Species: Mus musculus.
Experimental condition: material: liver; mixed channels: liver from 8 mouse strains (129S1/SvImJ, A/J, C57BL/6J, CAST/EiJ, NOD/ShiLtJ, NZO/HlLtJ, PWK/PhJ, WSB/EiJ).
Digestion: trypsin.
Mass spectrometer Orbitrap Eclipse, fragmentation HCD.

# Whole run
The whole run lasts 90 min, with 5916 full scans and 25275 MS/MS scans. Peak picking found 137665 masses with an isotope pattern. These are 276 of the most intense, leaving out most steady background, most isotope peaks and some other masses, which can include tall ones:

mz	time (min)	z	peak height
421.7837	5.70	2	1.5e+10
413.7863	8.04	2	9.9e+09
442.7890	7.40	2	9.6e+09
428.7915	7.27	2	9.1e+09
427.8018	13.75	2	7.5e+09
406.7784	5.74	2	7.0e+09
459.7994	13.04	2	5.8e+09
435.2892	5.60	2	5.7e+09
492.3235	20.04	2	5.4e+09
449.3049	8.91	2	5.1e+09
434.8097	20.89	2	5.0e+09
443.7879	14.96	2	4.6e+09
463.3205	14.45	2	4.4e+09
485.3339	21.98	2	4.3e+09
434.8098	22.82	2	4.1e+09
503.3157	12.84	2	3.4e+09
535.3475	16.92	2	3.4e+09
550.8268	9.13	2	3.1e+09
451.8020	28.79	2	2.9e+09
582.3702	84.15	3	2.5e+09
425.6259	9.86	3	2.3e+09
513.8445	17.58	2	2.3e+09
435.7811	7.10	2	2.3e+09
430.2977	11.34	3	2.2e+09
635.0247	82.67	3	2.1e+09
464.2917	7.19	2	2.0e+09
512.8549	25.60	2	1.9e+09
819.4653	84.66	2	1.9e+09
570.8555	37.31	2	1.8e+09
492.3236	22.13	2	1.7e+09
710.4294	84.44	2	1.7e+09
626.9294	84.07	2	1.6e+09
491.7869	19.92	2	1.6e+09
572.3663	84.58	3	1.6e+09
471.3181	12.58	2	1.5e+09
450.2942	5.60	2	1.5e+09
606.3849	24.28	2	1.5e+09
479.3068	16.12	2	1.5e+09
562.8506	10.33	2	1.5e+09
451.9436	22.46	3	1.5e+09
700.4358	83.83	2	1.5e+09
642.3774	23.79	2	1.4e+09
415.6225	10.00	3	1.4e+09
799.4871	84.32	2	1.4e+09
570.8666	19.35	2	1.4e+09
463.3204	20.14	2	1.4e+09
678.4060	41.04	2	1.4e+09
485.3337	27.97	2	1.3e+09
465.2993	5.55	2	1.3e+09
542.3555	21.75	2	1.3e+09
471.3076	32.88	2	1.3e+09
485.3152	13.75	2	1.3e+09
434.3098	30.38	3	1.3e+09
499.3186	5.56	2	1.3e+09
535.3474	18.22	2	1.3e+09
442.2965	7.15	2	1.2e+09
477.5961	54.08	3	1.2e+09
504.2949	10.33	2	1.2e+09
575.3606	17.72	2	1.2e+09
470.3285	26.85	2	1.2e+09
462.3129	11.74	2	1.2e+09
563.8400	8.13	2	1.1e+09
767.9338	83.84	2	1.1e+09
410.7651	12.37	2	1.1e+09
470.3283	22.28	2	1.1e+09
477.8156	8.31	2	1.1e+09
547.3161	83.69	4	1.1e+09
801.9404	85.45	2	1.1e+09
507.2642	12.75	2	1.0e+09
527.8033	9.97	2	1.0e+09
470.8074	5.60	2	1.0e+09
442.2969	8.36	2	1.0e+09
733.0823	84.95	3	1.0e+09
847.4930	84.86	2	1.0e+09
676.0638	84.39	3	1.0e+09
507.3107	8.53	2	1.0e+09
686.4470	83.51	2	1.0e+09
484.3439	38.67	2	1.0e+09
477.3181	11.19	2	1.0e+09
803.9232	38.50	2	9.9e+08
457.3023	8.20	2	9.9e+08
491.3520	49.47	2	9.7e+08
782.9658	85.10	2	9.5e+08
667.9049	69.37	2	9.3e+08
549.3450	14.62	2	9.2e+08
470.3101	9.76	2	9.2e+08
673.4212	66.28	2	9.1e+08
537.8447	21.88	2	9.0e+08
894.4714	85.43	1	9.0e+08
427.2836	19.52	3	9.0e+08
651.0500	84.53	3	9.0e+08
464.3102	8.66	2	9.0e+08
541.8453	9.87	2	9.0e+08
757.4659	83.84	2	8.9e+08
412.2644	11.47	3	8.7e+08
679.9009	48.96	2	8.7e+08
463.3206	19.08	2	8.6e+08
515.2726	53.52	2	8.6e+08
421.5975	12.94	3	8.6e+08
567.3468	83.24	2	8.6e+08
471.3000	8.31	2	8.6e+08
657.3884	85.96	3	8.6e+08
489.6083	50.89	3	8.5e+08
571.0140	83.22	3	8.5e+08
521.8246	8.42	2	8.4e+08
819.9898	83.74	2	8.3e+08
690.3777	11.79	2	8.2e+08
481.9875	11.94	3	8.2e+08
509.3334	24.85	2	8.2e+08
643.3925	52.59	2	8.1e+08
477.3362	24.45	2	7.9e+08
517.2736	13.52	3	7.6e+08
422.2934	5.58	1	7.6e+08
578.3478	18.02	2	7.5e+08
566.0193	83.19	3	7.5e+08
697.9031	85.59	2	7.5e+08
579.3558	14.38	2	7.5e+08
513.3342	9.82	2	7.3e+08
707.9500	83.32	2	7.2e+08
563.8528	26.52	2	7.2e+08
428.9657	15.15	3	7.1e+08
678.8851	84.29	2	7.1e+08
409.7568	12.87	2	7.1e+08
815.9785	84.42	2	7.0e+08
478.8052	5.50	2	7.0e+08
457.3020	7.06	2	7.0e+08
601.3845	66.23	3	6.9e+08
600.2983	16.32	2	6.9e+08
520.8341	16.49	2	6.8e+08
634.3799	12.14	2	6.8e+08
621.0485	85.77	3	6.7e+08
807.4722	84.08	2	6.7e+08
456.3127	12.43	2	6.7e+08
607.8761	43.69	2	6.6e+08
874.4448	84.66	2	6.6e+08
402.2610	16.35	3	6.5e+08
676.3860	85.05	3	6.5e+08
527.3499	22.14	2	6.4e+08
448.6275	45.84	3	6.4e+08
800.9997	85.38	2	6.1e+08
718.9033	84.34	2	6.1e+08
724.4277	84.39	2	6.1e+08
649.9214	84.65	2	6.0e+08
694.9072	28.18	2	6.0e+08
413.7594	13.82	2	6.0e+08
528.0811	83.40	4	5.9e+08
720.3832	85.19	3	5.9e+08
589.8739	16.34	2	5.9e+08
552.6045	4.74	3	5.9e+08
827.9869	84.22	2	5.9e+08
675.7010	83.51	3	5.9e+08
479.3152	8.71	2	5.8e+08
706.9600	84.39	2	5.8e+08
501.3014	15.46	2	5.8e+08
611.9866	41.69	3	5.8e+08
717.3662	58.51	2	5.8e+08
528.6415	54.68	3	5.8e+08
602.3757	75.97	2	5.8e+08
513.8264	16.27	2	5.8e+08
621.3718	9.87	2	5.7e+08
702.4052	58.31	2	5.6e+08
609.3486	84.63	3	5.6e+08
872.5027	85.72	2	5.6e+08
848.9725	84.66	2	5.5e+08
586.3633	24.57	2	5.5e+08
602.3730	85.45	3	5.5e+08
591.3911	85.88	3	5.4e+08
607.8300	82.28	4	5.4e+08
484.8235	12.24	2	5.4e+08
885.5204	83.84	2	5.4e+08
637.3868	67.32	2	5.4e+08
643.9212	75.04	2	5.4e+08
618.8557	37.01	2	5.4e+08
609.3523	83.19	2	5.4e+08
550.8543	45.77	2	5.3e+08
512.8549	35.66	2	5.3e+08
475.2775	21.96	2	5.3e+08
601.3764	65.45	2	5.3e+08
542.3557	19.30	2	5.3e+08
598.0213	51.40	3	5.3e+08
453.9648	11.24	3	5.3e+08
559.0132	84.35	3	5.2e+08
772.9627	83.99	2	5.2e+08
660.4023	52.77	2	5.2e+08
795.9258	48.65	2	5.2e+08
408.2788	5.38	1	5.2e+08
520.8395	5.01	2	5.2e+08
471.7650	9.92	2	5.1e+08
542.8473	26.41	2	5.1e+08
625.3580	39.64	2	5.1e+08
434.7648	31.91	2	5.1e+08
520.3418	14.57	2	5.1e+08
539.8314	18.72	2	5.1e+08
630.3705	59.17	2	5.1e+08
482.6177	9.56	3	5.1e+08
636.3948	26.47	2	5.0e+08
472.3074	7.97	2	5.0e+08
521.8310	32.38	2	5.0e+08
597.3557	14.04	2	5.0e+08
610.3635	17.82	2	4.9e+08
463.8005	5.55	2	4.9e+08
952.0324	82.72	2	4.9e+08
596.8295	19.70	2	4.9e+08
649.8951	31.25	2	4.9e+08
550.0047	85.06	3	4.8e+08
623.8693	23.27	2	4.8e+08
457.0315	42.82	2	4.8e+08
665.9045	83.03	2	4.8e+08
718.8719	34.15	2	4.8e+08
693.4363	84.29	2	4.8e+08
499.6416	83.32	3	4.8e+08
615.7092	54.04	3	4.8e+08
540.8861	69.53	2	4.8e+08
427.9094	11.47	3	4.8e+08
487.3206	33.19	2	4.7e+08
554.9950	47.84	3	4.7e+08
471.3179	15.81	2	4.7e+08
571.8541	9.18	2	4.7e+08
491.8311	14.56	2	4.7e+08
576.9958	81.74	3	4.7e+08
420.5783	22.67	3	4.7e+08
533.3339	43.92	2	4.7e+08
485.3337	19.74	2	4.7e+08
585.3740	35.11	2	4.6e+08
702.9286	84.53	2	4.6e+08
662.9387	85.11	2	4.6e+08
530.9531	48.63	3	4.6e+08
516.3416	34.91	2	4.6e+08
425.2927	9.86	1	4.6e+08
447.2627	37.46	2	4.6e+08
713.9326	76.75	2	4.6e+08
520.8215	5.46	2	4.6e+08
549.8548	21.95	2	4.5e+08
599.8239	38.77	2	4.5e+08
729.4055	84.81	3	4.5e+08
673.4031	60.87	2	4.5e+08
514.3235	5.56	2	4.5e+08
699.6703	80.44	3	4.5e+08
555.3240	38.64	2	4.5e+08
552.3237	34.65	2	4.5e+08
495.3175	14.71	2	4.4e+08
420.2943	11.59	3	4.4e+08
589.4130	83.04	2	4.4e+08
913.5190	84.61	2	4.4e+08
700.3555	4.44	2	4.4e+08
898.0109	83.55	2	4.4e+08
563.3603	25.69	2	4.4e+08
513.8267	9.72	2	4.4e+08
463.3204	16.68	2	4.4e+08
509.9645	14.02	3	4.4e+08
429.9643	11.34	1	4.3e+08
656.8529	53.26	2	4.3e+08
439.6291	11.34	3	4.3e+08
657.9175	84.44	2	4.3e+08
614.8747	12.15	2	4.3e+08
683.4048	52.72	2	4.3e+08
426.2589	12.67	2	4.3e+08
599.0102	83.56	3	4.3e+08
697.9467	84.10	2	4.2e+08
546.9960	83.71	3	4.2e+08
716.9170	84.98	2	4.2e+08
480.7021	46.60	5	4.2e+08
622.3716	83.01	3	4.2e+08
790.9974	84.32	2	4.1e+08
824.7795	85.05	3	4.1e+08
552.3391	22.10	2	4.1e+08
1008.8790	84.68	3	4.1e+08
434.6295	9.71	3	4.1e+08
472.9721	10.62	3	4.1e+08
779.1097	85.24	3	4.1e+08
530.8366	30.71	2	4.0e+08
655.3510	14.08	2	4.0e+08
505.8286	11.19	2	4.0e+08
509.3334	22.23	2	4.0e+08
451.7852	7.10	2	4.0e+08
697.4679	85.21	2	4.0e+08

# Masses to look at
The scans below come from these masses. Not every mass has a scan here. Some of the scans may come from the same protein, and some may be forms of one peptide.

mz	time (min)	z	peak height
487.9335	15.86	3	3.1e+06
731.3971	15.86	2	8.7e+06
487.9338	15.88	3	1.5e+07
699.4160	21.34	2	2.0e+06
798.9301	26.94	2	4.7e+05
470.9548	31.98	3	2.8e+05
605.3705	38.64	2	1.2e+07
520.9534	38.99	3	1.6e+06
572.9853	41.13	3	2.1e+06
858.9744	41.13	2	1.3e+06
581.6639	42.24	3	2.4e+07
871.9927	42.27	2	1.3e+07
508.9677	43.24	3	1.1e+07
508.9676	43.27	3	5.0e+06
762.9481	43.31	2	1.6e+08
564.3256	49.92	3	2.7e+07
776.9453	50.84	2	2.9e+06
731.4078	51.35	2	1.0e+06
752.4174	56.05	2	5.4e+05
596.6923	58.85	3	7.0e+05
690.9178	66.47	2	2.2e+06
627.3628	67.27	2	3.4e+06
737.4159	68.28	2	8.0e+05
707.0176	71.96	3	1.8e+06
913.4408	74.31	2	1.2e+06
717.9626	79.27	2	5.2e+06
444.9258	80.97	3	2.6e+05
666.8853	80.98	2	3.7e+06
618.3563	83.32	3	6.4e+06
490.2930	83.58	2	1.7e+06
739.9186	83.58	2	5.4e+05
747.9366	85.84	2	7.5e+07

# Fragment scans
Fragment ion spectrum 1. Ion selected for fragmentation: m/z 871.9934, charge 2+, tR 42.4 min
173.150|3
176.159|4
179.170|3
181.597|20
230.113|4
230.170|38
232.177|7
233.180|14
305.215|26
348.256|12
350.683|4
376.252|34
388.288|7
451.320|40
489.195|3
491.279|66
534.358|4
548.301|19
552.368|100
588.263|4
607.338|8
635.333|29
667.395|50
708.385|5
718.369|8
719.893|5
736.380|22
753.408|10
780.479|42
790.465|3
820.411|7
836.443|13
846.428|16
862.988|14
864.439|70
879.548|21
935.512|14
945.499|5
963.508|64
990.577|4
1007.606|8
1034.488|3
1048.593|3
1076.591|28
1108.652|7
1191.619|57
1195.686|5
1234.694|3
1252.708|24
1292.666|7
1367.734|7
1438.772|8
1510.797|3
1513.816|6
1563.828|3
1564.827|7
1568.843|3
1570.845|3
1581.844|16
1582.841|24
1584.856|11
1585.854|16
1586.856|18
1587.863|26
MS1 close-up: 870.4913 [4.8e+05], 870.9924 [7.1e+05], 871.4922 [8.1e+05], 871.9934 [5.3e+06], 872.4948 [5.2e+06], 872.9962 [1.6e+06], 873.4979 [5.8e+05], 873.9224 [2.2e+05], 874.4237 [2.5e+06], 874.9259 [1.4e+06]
Labelled peaks: y1 451.320; y2 552.368; y3 667.395; y4 780.479; y5 879.548; y6 1007.606; y7 1108.652; y8 1195.686; y9 1252.708; y10 1367.734; b1 376.252; b2 491.279; b3 548.301; b4 635.333; b5 736.380; b6 864.439; b7 963.508; b8 1076.591; b9 1191.619; b10 1292.666; y2-H2O 534.358; y6-NH3 990.577; y9-H2O 1234.694; b5-H2O 718.369; b6-H2O 846.428; b7-H2O 945.499; a1 348.256; a4 607.338; a5 708.385; a6 836.443; a7 935.512; a8 1048.593; parent-H2O^2 862.988; TQ internal 230.113; tag ion 305.215
Top hit: (tmtpro)-ADGSTQVIDTK(tmtpro)
Confidence: 0.99
Lower-ranked matches: nothing close

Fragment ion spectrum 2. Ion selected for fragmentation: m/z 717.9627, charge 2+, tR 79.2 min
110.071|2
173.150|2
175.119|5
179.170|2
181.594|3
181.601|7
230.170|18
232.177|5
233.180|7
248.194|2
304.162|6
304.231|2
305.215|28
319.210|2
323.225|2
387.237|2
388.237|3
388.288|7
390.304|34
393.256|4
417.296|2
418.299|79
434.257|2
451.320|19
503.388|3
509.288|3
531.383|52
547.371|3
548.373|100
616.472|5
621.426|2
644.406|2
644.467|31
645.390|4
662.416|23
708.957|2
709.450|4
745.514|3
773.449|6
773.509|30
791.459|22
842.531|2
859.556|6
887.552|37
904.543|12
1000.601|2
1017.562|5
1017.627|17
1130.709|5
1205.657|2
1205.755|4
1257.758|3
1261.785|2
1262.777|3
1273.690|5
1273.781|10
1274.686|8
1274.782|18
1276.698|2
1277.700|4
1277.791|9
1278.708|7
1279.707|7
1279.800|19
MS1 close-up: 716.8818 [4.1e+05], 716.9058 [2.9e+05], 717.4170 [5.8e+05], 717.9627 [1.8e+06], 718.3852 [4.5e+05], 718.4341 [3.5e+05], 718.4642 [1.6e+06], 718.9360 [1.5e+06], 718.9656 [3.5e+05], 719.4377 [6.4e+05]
Labelled peaks: y1 451.320; y2 548.373; y3 662.416; y4 791.459; y5 904.543; y6 1017.627; b1 418.299; b2 531.383; b3 644.467; b4 773.509; b5 887.552; y3-H2O 644.406; y3-NH3 645.390; y4-H2O 773.449; y6-NH3 1000.601; a1 390.304; a2 503.388; a3 616.472; a4 745.514; a5 859.556; parent-H2O^2 708.957; parent-NH3^2 709.450; tag ion 305.215
Top hit: (tmtpro)-LLLENPK(tmtpro)
Confidence: 0.50
Lower-ranked matches: (tmtpro)-ILIENPK(tmtpro) - 0.50

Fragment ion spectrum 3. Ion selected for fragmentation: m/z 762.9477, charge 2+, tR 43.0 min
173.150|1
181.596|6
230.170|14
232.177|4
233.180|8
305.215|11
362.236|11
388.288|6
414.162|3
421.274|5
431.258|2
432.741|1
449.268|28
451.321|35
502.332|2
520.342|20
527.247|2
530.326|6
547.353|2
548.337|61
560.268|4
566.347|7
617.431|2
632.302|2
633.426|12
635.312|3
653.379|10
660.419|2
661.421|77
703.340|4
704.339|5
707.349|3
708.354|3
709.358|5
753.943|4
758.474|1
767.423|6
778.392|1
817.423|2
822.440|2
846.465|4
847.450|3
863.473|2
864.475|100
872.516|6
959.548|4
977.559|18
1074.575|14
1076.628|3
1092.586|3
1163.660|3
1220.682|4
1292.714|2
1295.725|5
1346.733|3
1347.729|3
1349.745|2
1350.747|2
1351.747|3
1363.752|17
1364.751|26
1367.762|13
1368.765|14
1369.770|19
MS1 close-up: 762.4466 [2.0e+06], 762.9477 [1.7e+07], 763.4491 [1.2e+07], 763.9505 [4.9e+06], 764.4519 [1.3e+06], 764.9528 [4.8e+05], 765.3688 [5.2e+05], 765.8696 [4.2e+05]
Labelled peaks: y1 451.321; y2 566.347; y3 653.379; y4 767.423; y5 864.475; y5^2 432.741; y6 977.559; y7 1076.628; y8 1163.660; b1 362.236; b2 449.268; b3 548.337; b4 661.421; b5 758.474; b6 872.516; b7 959.548; b8 1074.575; y5-H2O 846.465; y5-NH3 847.450; b2-H2O 431.258; b3-H2O 530.326; a2 421.274; a3 520.342; a4 633.426; parent-H2O^2 753.943; PNSD internal 414.162; tag ion 305.215
Top hit: (tmtpro)-GSVLPNSDK(tmtpro)
Confidence: 0.99
Lower-ranked matches: nothing close

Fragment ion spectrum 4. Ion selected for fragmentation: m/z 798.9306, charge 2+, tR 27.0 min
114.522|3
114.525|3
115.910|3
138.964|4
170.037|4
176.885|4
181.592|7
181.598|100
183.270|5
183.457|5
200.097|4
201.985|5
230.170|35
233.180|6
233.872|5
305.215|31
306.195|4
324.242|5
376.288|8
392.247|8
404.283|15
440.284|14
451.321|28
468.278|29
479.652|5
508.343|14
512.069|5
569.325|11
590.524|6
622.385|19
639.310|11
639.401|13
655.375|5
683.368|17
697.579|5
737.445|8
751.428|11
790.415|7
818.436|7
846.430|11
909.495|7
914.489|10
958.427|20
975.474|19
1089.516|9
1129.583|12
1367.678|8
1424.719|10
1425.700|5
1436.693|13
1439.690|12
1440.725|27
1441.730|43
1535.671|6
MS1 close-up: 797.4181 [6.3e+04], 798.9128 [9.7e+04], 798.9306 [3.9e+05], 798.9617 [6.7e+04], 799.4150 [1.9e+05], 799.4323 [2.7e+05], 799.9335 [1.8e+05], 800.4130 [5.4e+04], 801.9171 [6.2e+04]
Labelled peaks: y1 451.321; y2 508.343; y3 622.385; y4 751.428; y5 914.489; y7 1129.583; b1 468.278; b2 569.325; b3 683.368; b4 846.430; b5 975.474; b6 1089.516; a1 440.284; a3 655.375; a4 818.436; parent-NH3^2 790.415; tag ion 305.215
Top hit: (tmtpro)-YTNYENGK(tmtpro)
Confidence: 0.99
Lower-ranked matches: nothing close

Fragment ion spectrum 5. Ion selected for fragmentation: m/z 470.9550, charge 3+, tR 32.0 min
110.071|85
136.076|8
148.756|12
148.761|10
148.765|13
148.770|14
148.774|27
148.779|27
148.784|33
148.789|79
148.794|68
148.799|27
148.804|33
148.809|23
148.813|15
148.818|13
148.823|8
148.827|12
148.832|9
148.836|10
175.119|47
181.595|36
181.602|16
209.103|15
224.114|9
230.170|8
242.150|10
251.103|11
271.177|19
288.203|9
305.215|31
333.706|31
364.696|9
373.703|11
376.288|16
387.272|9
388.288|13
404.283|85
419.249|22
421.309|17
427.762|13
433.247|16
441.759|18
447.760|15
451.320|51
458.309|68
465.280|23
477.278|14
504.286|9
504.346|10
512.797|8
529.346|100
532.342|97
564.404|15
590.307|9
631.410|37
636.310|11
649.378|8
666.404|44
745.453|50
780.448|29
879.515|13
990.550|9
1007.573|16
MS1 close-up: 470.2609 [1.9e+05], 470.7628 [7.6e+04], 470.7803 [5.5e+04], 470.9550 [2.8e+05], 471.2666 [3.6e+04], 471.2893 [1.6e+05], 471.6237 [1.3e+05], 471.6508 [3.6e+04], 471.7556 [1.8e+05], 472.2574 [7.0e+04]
Labelled peaks: y1 175.119; y2 288.203; y3 387.272; y4 458.309; y5 529.346; y6 666.404; y6^2 333.706; y7 780.448; y8 879.515; y9 1007.573; y9^2 504.286; b1 404.283; b2 532.342; b3 631.410; b4 745.453; b5^2 441.759; b6^2 477.278; b7^2 512.797; y2-NH3 271.177; y6-NH3 649.378; y9-NH3 990.550; b5-NH3^2 433.247; a1 376.288; a2 504.346; parent-NH3^3 465.280; HA internal 209.103; AAV internal 242.150; Imm-H 110.071; tag ion 305.215
Top hit: (tmtpro)-VQVNHAAVLR
Confidence: 0.99
Lower-ranked matches: nothing close

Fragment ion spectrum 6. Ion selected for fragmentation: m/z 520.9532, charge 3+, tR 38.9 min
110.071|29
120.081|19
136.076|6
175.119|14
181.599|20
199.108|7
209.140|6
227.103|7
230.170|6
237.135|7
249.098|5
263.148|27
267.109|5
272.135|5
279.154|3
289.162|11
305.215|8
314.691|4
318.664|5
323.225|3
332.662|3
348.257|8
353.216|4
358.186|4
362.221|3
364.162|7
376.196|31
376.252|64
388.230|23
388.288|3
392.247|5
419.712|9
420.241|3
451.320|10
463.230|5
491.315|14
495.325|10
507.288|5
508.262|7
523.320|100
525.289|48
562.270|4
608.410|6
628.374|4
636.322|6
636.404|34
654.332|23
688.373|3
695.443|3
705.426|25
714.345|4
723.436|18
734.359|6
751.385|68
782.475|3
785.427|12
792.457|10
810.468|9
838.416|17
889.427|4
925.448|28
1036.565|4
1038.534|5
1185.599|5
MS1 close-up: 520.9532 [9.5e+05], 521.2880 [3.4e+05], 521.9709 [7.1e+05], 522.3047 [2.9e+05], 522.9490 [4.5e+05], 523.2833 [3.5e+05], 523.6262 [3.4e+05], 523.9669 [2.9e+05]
Labelled peaks: y1 175.119; y2 289.162; y3 388.230; y4 525.289; y4^2 263.148; y5 654.332; y6 751.385; y6^2 376.196; y7 838.416; y7^2 419.712; y8 925.448; y8^2 463.230; y9 1038.534; y10 1185.599; b1 376.252; b2 523.320; b3 636.404; b4 723.436; b5 810.468; b7 1036.565; y2-NH3 272.135; y4-NH3 508.262; y5-H2O 636.322; y5-H2O^2 318.664; y6-NH3 734.359; b4-H2O 705.426; b5-H2O 792.457; a1 348.257; a2 495.325; a3 608.410; a4 695.443; a5 782.475; PE-CO internal 199.108; HV-CO internal 209.140; PE internal 227.103; HV internal 237.135; EH-H2O internal 249.098; EH internal 267.109; PEH internal 364.162; Imm-H 110.071; Imm-F 120.081; tag ion 305.215
Top hit: (tmtpro)-AFLSSPEHVNR
Confidence: 0.99
Lower-ranked matches: nothing close

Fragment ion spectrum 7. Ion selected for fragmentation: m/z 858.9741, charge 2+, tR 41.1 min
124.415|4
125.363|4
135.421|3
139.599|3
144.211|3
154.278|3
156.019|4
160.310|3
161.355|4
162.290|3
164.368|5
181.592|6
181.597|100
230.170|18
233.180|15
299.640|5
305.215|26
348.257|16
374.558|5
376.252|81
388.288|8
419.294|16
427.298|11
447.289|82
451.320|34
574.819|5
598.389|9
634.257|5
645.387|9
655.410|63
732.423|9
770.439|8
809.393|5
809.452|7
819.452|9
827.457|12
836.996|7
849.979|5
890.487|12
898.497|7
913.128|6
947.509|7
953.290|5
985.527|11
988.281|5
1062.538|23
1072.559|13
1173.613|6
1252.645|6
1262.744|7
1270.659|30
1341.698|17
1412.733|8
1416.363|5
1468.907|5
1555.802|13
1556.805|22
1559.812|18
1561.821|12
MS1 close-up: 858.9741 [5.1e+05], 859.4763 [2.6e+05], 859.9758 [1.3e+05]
Labelled peaks: y1 451.320; y2 598.389; y3 655.410; y4 770.439; y5 827.457; y6 898.497; y7 985.527; y8 1072.559; y9 1173.613; y10 1270.659; y11 1341.698; b1 376.252; b2 447.289; b4 645.387; b5 732.423; b6 819.452; b7 890.487; b8 947.509; b9 1062.538; y5-H2O 809.452; y10-H2O 1252.645; a1 348.257; a2 419.294; tag ion 305.215
Top hit: (tmtpro)-AAPTSSAGDGFK(tmtpro)
Confidence: 0.99
Lower-ranked matches: nothing close

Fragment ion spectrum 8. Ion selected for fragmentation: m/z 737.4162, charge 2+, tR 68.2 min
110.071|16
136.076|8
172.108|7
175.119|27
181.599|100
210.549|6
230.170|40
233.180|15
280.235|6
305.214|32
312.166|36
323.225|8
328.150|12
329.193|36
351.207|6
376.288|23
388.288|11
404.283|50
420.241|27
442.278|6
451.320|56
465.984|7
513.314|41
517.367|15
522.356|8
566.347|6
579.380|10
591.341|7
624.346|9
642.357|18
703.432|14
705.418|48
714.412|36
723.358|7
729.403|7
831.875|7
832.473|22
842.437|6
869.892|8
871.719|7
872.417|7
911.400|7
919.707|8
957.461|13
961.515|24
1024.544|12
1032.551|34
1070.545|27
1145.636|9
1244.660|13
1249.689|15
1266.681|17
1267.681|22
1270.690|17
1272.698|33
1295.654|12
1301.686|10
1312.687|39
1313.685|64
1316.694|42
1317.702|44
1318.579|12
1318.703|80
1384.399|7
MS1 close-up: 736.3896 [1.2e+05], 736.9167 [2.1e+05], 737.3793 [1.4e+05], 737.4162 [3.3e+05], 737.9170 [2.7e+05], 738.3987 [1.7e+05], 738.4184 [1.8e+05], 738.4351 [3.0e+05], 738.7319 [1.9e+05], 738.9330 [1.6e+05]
Labelled peaks: y1 175.119; y3 329.193; y4 442.278; y5 513.314; y6 642.357; y8 842.437; y9 957.461; y10 1070.545; b1 404.283; b2 517.367; b4 703.432; b5 832.473; b6 961.515; b7 1032.551; b8 1145.636; y3-NH3 312.166; y6-H2O 624.346; a1 376.288; tag ion 305.214
Top hit: (tmtpro)-VIS(fo)AEEALPGR
Confidence: 0.90
Lower-ranked matches: nothing close

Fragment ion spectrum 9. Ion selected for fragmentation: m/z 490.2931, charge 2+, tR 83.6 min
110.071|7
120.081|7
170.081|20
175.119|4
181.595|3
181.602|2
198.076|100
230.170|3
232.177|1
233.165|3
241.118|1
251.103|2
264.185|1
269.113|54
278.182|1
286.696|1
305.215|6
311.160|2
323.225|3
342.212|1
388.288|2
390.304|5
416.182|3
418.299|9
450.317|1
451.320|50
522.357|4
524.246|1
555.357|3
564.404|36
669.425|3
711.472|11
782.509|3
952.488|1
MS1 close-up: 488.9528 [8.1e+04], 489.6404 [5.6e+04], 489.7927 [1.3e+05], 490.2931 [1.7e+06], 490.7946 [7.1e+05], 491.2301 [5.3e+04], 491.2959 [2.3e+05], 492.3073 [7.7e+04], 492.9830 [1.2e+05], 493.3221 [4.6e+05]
Labelled peaks: no assignments
Top hit: none found

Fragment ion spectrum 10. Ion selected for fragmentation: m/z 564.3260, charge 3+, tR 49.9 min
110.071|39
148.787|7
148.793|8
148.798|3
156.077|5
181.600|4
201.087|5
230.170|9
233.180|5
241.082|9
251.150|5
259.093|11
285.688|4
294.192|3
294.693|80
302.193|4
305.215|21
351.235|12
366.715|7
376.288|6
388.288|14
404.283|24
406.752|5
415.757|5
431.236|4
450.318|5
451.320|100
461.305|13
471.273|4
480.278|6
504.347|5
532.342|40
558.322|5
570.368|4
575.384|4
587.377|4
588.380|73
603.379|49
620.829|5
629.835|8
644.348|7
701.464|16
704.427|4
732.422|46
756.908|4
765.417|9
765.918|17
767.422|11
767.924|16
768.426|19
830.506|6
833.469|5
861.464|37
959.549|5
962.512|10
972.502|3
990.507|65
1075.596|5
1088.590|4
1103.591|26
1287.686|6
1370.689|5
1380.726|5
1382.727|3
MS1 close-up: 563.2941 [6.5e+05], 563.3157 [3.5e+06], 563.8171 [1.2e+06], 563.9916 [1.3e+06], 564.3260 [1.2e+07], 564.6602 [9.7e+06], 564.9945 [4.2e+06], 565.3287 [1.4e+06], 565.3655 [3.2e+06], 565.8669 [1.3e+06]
Labelled peaks: y1 451.320; y2 588.380; y2^2 294.693; y3 701.464; y3^2 351.235; y4 830.506; y4^2 415.757; y5 959.549; y5^2 480.278; y6 1088.590; y9 1287.686; y9^2 644.348; b1 404.283; b2 461.305; b3 532.342; b4 603.379; b5 732.422; b6 861.464; b7 990.507; b8 1103.591; b9^2 620.829; y2-H2O 570.368; y4-H2O^2 406.752; y5-H2O^2 471.273; b7-H2O 972.502; a1 376.288; a3 504.347; a4 575.384; a5 704.427; a6 833.469; a7 962.512; a8 1075.596; parent-H2O^3 558.322; AE internal 201.087; EE-H2O internal 241.082; LH internal 251.150; EE internal 259.093; Imm-H 110.071; tag ion 305.215
Top hit: (tmtpro)-VGAAEEELHK(tmtpro)
Confidence: 0.99
Lower-ranked matches: nothing close

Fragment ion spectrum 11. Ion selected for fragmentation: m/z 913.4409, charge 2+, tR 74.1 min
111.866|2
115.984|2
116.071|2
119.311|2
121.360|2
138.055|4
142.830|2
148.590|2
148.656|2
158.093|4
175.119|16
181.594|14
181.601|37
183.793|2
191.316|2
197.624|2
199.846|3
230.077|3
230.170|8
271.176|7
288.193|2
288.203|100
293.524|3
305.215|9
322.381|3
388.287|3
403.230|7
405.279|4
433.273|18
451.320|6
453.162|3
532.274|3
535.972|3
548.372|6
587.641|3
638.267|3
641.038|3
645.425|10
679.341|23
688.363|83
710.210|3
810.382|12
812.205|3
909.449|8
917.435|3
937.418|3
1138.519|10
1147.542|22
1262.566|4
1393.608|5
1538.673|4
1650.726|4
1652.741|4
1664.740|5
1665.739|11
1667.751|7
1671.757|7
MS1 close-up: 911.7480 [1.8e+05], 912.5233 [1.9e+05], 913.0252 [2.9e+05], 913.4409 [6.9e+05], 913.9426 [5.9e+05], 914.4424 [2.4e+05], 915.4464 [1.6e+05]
Labelled peaks: y1 175.119; y2 288.203; y3 403.230; y4 532.274; y6 688.363; y8 917.435; y10 1147.542; y11 1262.566; y12 1393.608; b1 433.273; b3 679.341; b4 810.382; b5 909.449; b7 1138.519; b11 1538.673; y1-NH3 158.093; y2-NH3 271.176; a1 405.279; ND internal 230.077; tag ion 305.215
Top hit: (tmtpro)-QMDMVNDGVEDLR
Confidence: 0.99
Lower-ranked matches: nothing close

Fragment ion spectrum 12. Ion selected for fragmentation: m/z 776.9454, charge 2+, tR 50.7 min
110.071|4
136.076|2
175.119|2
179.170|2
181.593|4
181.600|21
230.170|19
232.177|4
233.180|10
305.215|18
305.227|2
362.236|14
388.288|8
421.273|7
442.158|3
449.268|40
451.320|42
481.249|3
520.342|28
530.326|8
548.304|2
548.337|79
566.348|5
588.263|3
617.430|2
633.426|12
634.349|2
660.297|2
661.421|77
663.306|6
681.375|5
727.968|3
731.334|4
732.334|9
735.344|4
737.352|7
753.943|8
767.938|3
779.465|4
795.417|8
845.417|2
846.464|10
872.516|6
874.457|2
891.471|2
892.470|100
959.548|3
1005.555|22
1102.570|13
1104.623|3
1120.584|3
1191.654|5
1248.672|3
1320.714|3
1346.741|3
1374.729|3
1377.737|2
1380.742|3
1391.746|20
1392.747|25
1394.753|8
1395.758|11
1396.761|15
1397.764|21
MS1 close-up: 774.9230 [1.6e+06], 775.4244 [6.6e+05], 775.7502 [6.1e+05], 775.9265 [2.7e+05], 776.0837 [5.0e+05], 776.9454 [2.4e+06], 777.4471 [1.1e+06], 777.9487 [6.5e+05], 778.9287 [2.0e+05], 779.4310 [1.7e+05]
Compared with scan 3, this peptide measures about 28.00 Da heavier. The peaks in common include scan 3's b1, b2, b3, b4, b6, y1 and y2. Shifted by that mass: that scan's b8 to 1102.570, y3 to 681.375, y4 to 795.417, y5 to 892.470, y6 to 1005.555.
Labelled peaks: y1 451.320; y2 566.348; y3 681.375; y4 795.417; y5 892.470; y6 1005.555; y7 1104.623; y8 1191.654; b1 362.236; b2 449.268; b3 548.337; b4 661.421; b6 872.516; b8 1102.570; y5-H2O 874.457; b3-H2O 530.326; a2 421.273; a3 520.342; a4 633.426; parent-H2O^2 767.938; PNS(fo)D internal 442.158; tag ion 305.215
Top hit: (tmtpro)-GSVLPNS(fo)DK(tmtpro)
Confidence: 0.90
Lower-ranked matches: nothing close

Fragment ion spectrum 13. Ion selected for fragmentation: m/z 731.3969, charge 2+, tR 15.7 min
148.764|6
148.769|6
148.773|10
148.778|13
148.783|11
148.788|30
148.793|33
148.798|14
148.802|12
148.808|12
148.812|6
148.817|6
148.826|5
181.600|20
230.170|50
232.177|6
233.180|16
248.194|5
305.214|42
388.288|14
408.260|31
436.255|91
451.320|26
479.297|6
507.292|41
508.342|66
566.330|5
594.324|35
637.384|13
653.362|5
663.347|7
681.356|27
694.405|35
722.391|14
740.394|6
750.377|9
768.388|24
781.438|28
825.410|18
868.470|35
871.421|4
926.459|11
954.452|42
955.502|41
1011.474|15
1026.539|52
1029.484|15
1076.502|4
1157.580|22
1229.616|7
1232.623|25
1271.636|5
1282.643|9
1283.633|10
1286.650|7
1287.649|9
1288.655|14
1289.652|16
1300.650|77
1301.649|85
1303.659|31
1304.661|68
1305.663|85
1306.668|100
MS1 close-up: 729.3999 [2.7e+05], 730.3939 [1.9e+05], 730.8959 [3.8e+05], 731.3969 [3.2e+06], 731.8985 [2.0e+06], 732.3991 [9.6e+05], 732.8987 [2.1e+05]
Labelled peaks: y1 451.320; y2 508.342; y3 637.384; y4 694.405; y5 781.438; y6 868.470; y7 955.502; y8 1026.539; b1 436.255; b2 507.292; b3 594.324; b4 681.356; b5 768.388; b6 825.410; b7 954.452; b8 1011.474; b4-H2O 663.347; b5-H2O 750.377; a1 408.260; a2 479.297; a3 566.330; a4 653.362; a5 740.394; a7 926.459; parent-H2O^2 722.391; tag ion 305.214
Top hit: (tmtpro)-MASSSGEGK(tmtpro)
Confidence: 0.99
Lower-ranked matches: nothing close

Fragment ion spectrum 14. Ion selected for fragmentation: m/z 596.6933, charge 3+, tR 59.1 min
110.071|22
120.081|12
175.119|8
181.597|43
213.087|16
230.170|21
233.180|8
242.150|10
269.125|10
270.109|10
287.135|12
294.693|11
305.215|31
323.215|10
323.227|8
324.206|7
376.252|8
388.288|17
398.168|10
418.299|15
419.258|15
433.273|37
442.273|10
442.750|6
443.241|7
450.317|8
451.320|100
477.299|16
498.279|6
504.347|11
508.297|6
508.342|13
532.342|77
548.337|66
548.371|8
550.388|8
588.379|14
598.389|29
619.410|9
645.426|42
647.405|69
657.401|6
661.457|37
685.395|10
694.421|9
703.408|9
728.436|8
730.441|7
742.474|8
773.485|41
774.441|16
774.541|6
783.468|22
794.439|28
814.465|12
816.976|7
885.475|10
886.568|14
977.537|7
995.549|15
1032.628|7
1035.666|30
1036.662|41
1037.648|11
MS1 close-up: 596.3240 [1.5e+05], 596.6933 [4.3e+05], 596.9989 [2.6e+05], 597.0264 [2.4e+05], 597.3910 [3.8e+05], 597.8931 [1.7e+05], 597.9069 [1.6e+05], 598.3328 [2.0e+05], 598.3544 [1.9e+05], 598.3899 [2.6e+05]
Labelled peaks: y1 451.320; y2 588.379; y2^2 294.693; y3 703.408; y4 774.441; y6^2 508.297; b1 433.273; b2 532.342; b3 645.426; b4 773.485; b5 886.568; y3-H2O 685.395; y5-NH3 885.475; y5-H2O^2 442.750; y5-NH3^2 443.241; a2 504.347; Imm-H 110.071; tag ion 305.215
Top hit: (tmtpro)-QVLQLQAS(fo)HK(tmtpro)
Confidence: 0.90
Lower-ranked matches: nothing close

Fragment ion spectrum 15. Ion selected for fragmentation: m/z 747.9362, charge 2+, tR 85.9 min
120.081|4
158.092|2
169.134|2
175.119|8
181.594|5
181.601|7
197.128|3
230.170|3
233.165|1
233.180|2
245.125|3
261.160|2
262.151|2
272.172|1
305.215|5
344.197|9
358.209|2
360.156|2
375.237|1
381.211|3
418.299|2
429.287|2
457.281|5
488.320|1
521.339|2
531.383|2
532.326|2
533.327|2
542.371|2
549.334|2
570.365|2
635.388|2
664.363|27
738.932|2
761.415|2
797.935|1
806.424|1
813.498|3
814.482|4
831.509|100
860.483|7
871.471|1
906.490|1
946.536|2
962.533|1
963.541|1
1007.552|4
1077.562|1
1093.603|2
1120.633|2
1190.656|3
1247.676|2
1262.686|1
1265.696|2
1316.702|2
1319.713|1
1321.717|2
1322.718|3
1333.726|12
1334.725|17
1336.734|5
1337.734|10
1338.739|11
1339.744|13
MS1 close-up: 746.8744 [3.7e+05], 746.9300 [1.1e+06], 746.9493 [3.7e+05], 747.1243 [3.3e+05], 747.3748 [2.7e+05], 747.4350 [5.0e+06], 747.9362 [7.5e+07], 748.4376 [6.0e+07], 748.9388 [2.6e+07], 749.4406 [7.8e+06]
Labelled peaks: y1 175.119; y2 262.151; y3 375.237; y4 488.320; y5 635.388; y7 831.509; y8 946.536; y9 1093.603; b2 549.334; b3 664.363; b4 761.415; b5 860.483; b6 1007.552; b7 1120.633; y1-NH3 158.092; y2-NH3 245.125; y3-NH3 358.209; y7-H2O 813.498; y7-NH3 814.482; a2 521.339; parent-H2O^2 738.932; PV-CO internal 169.134; PV internal 197.128; FI-CO internal 233.165; FI internal 261.160; PVF internal 344.197; FDP internal 360.156; PVFI internal 457.281; PVFIL internal 570.365; Imm-F 120.081; tag ion 305.215
Top hit: (tmtpro)-PFDPVFILSR
Confidence: 0.99
Lower-ranked matches: nothing close

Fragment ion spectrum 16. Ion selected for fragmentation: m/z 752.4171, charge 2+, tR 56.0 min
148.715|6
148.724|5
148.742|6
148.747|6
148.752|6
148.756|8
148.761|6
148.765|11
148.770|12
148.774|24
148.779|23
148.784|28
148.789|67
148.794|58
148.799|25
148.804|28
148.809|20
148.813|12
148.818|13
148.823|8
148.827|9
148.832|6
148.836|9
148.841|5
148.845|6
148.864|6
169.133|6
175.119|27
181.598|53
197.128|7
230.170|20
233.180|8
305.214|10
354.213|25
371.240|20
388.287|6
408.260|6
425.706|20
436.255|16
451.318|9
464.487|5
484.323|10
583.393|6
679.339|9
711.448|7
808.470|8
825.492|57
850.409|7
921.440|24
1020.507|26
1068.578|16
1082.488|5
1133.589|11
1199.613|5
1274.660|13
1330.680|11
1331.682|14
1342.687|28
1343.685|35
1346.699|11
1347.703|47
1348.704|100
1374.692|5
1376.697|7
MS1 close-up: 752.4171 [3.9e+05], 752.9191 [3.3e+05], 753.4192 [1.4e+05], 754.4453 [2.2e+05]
Labelled peaks: y1 175.119; y3 371.240; y4 484.323; y5 583.393; y7 711.448; y8 825.492; y10 1068.578; b1 436.255; b3 679.339; b5 850.409; b6 921.440; b7 1020.507; b8 1133.589; y3-NH3 354.213; y8-NH3 808.470; a1 408.260; tag ion 305.214
Top hit: (tmtpro)-MQDNGAVIPVR
Confidence: 0.99
Lower-ranked matches: nothing close

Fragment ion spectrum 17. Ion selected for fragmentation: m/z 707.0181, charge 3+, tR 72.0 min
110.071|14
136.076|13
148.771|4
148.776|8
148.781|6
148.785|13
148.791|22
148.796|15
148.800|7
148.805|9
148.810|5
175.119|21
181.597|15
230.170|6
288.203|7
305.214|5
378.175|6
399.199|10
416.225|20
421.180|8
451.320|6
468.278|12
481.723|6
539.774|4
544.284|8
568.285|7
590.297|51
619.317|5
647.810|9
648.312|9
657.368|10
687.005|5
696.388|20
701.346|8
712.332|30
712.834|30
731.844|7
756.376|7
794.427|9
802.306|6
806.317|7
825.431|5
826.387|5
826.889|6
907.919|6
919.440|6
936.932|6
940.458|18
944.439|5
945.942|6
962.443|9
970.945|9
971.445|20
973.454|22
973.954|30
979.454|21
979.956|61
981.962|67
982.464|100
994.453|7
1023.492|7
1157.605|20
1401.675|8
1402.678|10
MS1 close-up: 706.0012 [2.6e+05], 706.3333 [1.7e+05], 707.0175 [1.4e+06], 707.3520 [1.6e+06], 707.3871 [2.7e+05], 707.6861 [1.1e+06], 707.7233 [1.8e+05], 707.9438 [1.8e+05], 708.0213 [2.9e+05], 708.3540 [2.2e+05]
Labelled peaks: no assignments
Top hit: unassigned

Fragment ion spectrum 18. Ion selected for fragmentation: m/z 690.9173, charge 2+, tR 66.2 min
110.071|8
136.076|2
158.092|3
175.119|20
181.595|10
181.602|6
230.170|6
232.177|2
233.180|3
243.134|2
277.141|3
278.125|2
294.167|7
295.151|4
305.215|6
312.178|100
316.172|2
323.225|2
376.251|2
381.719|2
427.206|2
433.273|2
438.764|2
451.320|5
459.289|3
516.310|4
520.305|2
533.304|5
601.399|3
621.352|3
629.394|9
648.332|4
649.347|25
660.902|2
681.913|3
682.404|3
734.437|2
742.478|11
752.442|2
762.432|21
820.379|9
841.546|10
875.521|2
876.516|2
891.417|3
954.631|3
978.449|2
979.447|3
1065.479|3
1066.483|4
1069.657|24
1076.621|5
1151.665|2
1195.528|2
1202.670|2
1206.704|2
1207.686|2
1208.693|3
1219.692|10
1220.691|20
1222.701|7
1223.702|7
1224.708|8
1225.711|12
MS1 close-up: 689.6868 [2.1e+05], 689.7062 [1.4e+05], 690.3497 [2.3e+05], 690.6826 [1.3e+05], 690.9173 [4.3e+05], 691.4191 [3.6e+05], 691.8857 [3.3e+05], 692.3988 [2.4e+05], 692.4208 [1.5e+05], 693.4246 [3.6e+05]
Labelled peaks: y1 175.119; y2 312.178; y3 427.206; y6 752.442; b2 459.289; b3 516.310; b4 629.394; b5 742.478; b6 841.546; b7 954.631; b8 1069.657; y1-NH3 158.092; y2-H2O 294.167; y2-NH3 295.151; y5-H2O 621.352; y6-H2O 734.437; a4 601.399; parent-H2O^2 681.913; parent-NH3^2 682.404; Imm-H 110.071; tag ion 305.215
Top hit: (tmtpro)-PGGLLVIDHR
Confidence: 0.99
Lower-ranked matches: nothing close

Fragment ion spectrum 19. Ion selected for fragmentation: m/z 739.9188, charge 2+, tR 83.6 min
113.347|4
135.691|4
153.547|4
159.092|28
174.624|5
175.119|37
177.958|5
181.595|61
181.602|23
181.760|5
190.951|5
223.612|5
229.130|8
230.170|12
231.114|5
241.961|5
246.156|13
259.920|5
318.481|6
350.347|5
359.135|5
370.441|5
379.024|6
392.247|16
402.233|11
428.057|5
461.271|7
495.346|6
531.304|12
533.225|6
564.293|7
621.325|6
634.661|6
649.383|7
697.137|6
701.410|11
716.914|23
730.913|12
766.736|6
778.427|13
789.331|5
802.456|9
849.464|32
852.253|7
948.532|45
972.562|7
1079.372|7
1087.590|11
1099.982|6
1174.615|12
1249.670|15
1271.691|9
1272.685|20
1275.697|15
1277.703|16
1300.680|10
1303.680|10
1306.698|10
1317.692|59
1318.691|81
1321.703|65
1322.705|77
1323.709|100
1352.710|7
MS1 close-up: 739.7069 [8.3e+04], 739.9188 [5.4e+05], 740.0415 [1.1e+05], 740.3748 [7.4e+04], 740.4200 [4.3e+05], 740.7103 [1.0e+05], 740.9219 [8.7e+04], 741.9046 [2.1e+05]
Labelled peaks: y1 175.119; y2 246.156; y4 531.304; y6 701.410; y7 802.456; y9 972.562; y10 1087.590; b1 392.247; b3 564.293; b5 778.427; b6 849.464; b7 948.532; y2-NH3 229.130; parent-H2O^2 730.913; Imm-W 159.092
Top hit: (tmtpro)-SS(fo)GLTAVWVAR
Confidence: 0.80
Lower-ranked matches: (tmtpro)-SSGLT(fo)AVWVAR - 0.05; none of these - 0.15

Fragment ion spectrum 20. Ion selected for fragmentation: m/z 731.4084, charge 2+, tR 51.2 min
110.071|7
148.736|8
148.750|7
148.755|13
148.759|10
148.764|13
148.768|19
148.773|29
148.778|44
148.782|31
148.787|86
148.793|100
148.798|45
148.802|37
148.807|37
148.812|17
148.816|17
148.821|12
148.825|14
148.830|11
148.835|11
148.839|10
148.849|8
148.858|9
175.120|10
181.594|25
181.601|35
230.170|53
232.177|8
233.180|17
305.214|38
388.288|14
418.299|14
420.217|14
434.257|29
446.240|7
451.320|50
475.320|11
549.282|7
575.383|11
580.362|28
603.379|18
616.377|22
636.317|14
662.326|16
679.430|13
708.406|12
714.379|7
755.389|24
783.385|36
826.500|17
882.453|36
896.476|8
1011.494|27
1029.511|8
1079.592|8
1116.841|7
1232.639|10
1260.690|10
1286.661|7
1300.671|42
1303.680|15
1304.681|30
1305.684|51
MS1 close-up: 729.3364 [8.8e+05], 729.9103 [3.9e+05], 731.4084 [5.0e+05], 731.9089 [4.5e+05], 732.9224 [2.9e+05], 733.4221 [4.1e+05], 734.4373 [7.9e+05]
Labelled peaks: y1 451.320; y2 580.362; y3 679.430; y4 826.500; b1 434.257; b2 549.282; b3 636.317; b4 783.385; b5 882.453; b6 1011.494; a4 755.389; tag ion 305.214
Top hit: (tmtpro)-ES(fo)SFVEK(tmtpro)
Confidence: 0.85
Lower-ranked matches: (tmtpro)-ESS(fo)FVEK(tmtpro) - 0.05

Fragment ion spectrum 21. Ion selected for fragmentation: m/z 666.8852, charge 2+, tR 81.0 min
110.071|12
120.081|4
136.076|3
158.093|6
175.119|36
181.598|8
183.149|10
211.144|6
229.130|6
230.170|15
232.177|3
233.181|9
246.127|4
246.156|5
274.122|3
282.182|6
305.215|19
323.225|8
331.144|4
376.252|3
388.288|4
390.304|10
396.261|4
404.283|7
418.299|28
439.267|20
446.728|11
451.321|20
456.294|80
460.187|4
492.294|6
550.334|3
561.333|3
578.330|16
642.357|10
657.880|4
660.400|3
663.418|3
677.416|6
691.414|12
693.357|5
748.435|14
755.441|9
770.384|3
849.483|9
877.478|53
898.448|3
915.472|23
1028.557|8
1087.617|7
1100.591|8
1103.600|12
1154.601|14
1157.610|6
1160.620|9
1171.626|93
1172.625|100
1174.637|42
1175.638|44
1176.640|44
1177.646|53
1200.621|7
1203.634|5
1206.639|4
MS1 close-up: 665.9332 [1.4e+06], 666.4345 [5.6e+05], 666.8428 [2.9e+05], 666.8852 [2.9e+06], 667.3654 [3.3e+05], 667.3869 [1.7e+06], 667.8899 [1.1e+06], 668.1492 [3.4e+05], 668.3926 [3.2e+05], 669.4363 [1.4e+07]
Labelled peaks: y1 175.119; y2 246.156; y4 456.294; y6 642.357; y7 755.441; y8 915.472; b1 418.299; b2 578.330; b3 691.414; b4 748.435; b5 877.478; b7 1087.617; y1-NH3 158.093; y2-NH3 229.130; y4-NH3 439.267; y8-NH3 898.448; a1 390.304; a2 550.334; a3 663.418; a5 849.483; parent-H2O^2 657.880; PLA internal 282.182; C(cam)LG internal 331.144; C(cam)LGE internal 460.187; tag ion 305.215
Top hit: (tmtpro)-LC(cam)LGEPLAR
Confidence: 0.99
Lower-ranked matches: nothing close

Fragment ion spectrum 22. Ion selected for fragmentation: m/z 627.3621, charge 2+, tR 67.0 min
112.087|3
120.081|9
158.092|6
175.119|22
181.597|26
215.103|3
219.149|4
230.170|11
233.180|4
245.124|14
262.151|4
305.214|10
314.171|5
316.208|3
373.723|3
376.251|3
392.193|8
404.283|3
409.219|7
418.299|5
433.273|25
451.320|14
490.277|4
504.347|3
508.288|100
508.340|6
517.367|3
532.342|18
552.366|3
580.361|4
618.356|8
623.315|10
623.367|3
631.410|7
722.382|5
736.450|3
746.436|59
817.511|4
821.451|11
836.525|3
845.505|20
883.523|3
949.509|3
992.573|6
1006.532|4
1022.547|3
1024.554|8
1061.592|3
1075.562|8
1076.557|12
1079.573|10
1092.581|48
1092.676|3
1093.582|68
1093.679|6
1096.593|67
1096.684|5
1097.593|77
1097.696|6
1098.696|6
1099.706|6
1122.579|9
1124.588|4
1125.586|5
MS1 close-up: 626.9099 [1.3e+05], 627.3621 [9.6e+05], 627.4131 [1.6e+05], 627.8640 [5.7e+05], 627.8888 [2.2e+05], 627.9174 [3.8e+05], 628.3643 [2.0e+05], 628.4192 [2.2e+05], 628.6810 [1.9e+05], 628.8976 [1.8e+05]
Labelled peaks: y1 175.119; y2 262.151; y3 409.219; y4 508.288; y5 623.315; y6 722.382; y7 821.451; b1 433.273; b2 532.342; b3 631.410; b4 746.436; b5 845.505; b6 992.573; y1-NH3 158.092; y2-NH3 245.124; y3-NH3 392.193; y4-H2O 490.277; b7-H2O 1061.592; a2 504.347; a5 817.511; parent-H2O^2 618.356; VD internal 215.103; VVD internal 314.171; Imm-R-NH3 112.087; Imm-F 120.081; tag ion 305.214
Top hit: (tmtpro)-QVVDVFSR
Confidence: 0.99
Lower-ranked matches: nothing close

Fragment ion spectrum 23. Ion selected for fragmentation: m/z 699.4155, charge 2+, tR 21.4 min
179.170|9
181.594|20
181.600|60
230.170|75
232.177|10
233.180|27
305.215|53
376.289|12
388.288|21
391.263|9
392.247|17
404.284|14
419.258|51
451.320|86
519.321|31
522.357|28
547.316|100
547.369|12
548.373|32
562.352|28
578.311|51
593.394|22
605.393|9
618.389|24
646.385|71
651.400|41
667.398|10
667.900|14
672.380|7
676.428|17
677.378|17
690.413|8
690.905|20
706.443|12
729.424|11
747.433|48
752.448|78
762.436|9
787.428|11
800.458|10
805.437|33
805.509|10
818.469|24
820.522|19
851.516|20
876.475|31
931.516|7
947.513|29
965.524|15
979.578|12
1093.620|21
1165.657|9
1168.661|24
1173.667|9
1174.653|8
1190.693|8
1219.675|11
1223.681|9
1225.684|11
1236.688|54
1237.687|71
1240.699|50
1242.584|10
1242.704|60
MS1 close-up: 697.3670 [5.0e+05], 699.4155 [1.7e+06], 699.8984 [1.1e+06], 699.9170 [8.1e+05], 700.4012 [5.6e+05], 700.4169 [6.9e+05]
Labelled peaks: y1 451.320; y3 651.400; y4 752.448; y5 851.516; y6 979.578; b1 419.258; b2 547.316; b3 646.385; b4 747.433; b5 818.469; b6 947.513; y2-H2O 562.352; b4-H2O 729.424; b5-H2O 800.458; a1 391.263; a2 519.321; a3 618.389; parent-H2O^2 690.413; parent-NH3^2 690.905; tag ion 305.215
Top hit: (tmtpro)-NQVTAT(fo)K(tmtpro)
Confidence: 0.90
Lower-ranked matches: nothing close

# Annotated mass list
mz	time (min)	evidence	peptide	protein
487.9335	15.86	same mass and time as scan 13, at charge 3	(tmtpro)-MASSSGEGK(tmtpro)	Por
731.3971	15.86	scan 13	(tmtpro)-MASSSGEGK(tmtpro)	Por
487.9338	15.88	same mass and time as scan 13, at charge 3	(tmtpro)-MASSSGEGK(tmtpro)	Por
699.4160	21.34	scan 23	(tmtpro)-NQVTAT(fo)K(tmtpro)	Dld
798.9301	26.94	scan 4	(tmtpro)-YTNYENGK(tmtpro)	Gstp1
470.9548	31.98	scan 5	(tmtpro)-VQVNHAAVLR	Dera
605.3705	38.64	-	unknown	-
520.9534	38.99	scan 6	(tmtpro)-AFLSSPEHVNR	Gstp1 (or a close relative)
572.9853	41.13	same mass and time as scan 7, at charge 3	(tmtpro)-AAPTSSAGDGFK(tmtpro)	Scp2
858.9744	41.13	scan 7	(tmtpro)-AAPTSSAGDGFK(tmtpro)	Scp2
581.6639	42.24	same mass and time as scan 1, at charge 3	(tmtpro)-ADGSTQVIDTK(tmtpro)	Dld
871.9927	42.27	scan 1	(tmtpro)-ADGSTQVIDTK(tmtpro)	Dld
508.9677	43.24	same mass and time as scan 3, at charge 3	(tmtpro)-GSVLPNSDK(tmtpro)	Scp2
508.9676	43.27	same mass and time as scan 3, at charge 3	(tmtpro)-GSVLPNSDK(tmtpro)	Scp2
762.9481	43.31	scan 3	(tmtpro)-GSVLPNSDK(tmtpro)	Scp2
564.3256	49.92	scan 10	(tmtpro)-VGAAEEELHK(tmtpro)	Rrbp1
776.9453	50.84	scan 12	(tmtpro)-GSVLPNS(fo)DK(tmtpro)	Scp2
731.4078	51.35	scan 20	(tmtpro)-ES(fo)SFVEK(tmtpro) (site uncertain)	Por
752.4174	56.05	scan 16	(tmtpro)-MQDNGAVIPVR	Mat1a
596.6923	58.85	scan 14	(tmtpro)-QVLQLQAS(fo)HK(tmtpro)	Rrbp1
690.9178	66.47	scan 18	(tmtpro)-PGGLLVIDHR	Gnmt
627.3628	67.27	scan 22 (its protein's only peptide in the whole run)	(tmtpro)-QVVDVFSR	Nat8 (rests on one peptide)
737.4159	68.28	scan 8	(tmtpro)-VIS(fo)AEEALPGR	Msra
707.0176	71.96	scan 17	unknown	-
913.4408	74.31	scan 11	(tmtpro)-QMDMVNDGVEDLR	Gstp1
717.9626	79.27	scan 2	(tmtpro)-LLLENPK(tmtpro) (I or L uncertain)	Iars1 (or a close relative)
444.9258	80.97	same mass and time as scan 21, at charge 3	(tmtpro)-LC(cam)LGEPLAR	Cyp2f2
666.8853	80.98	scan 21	(tmtpro)-LC(cam)LGEPLAR	Cyp2f2
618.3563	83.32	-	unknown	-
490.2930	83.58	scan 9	unknown	-
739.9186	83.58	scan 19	(tmtpro)-SS(fo)GLTAVWVAR (site uncertain)	Copa
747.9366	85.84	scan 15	(tmtpro)-PFDPVFILSR	Cyp2f2

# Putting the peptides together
- Scans 1 and 23: 2 peptides of Dihydrolipoyl dehydrogenase, mitochondrial (Dld, O08749). These scans cover residues 160-177 of its 509 residues.
- Scans 3, 7 and 12: 2 peptides of Sterol carrier protein 2 (Scp2, P32020). These scans cover residues 421-432 and 483-491 of its 547 residues.
- Scans 4, 6 and 11: 3 peptides of Glutathione S-transferase P 1 (Gstp1, P19157). These scans cover residues 89-101, 109-116 and 192-202 of its 210 residues. 1 of the peptides could also come from a close relative.
- Scans 10 and 14: 2 peptides of Ribosome-binding protein 1 (Rrbp1, Q99PL5). These scans cover residues 1068-1077 and 1359-1368 of its 1605 residues.
- Scans 13 and 20: 2 peptides of NADPH--cytochrome P450 reductase (Por, P37040). These scans cover residues 66-72 and 405-413 of its 678 residues.
- Scans 15 and 21: 2 peptides of Cytochrome P450 2F2 (Cyp2f2, P33267). These scans cover residues 164-173 and 435-443 of its 491 residues.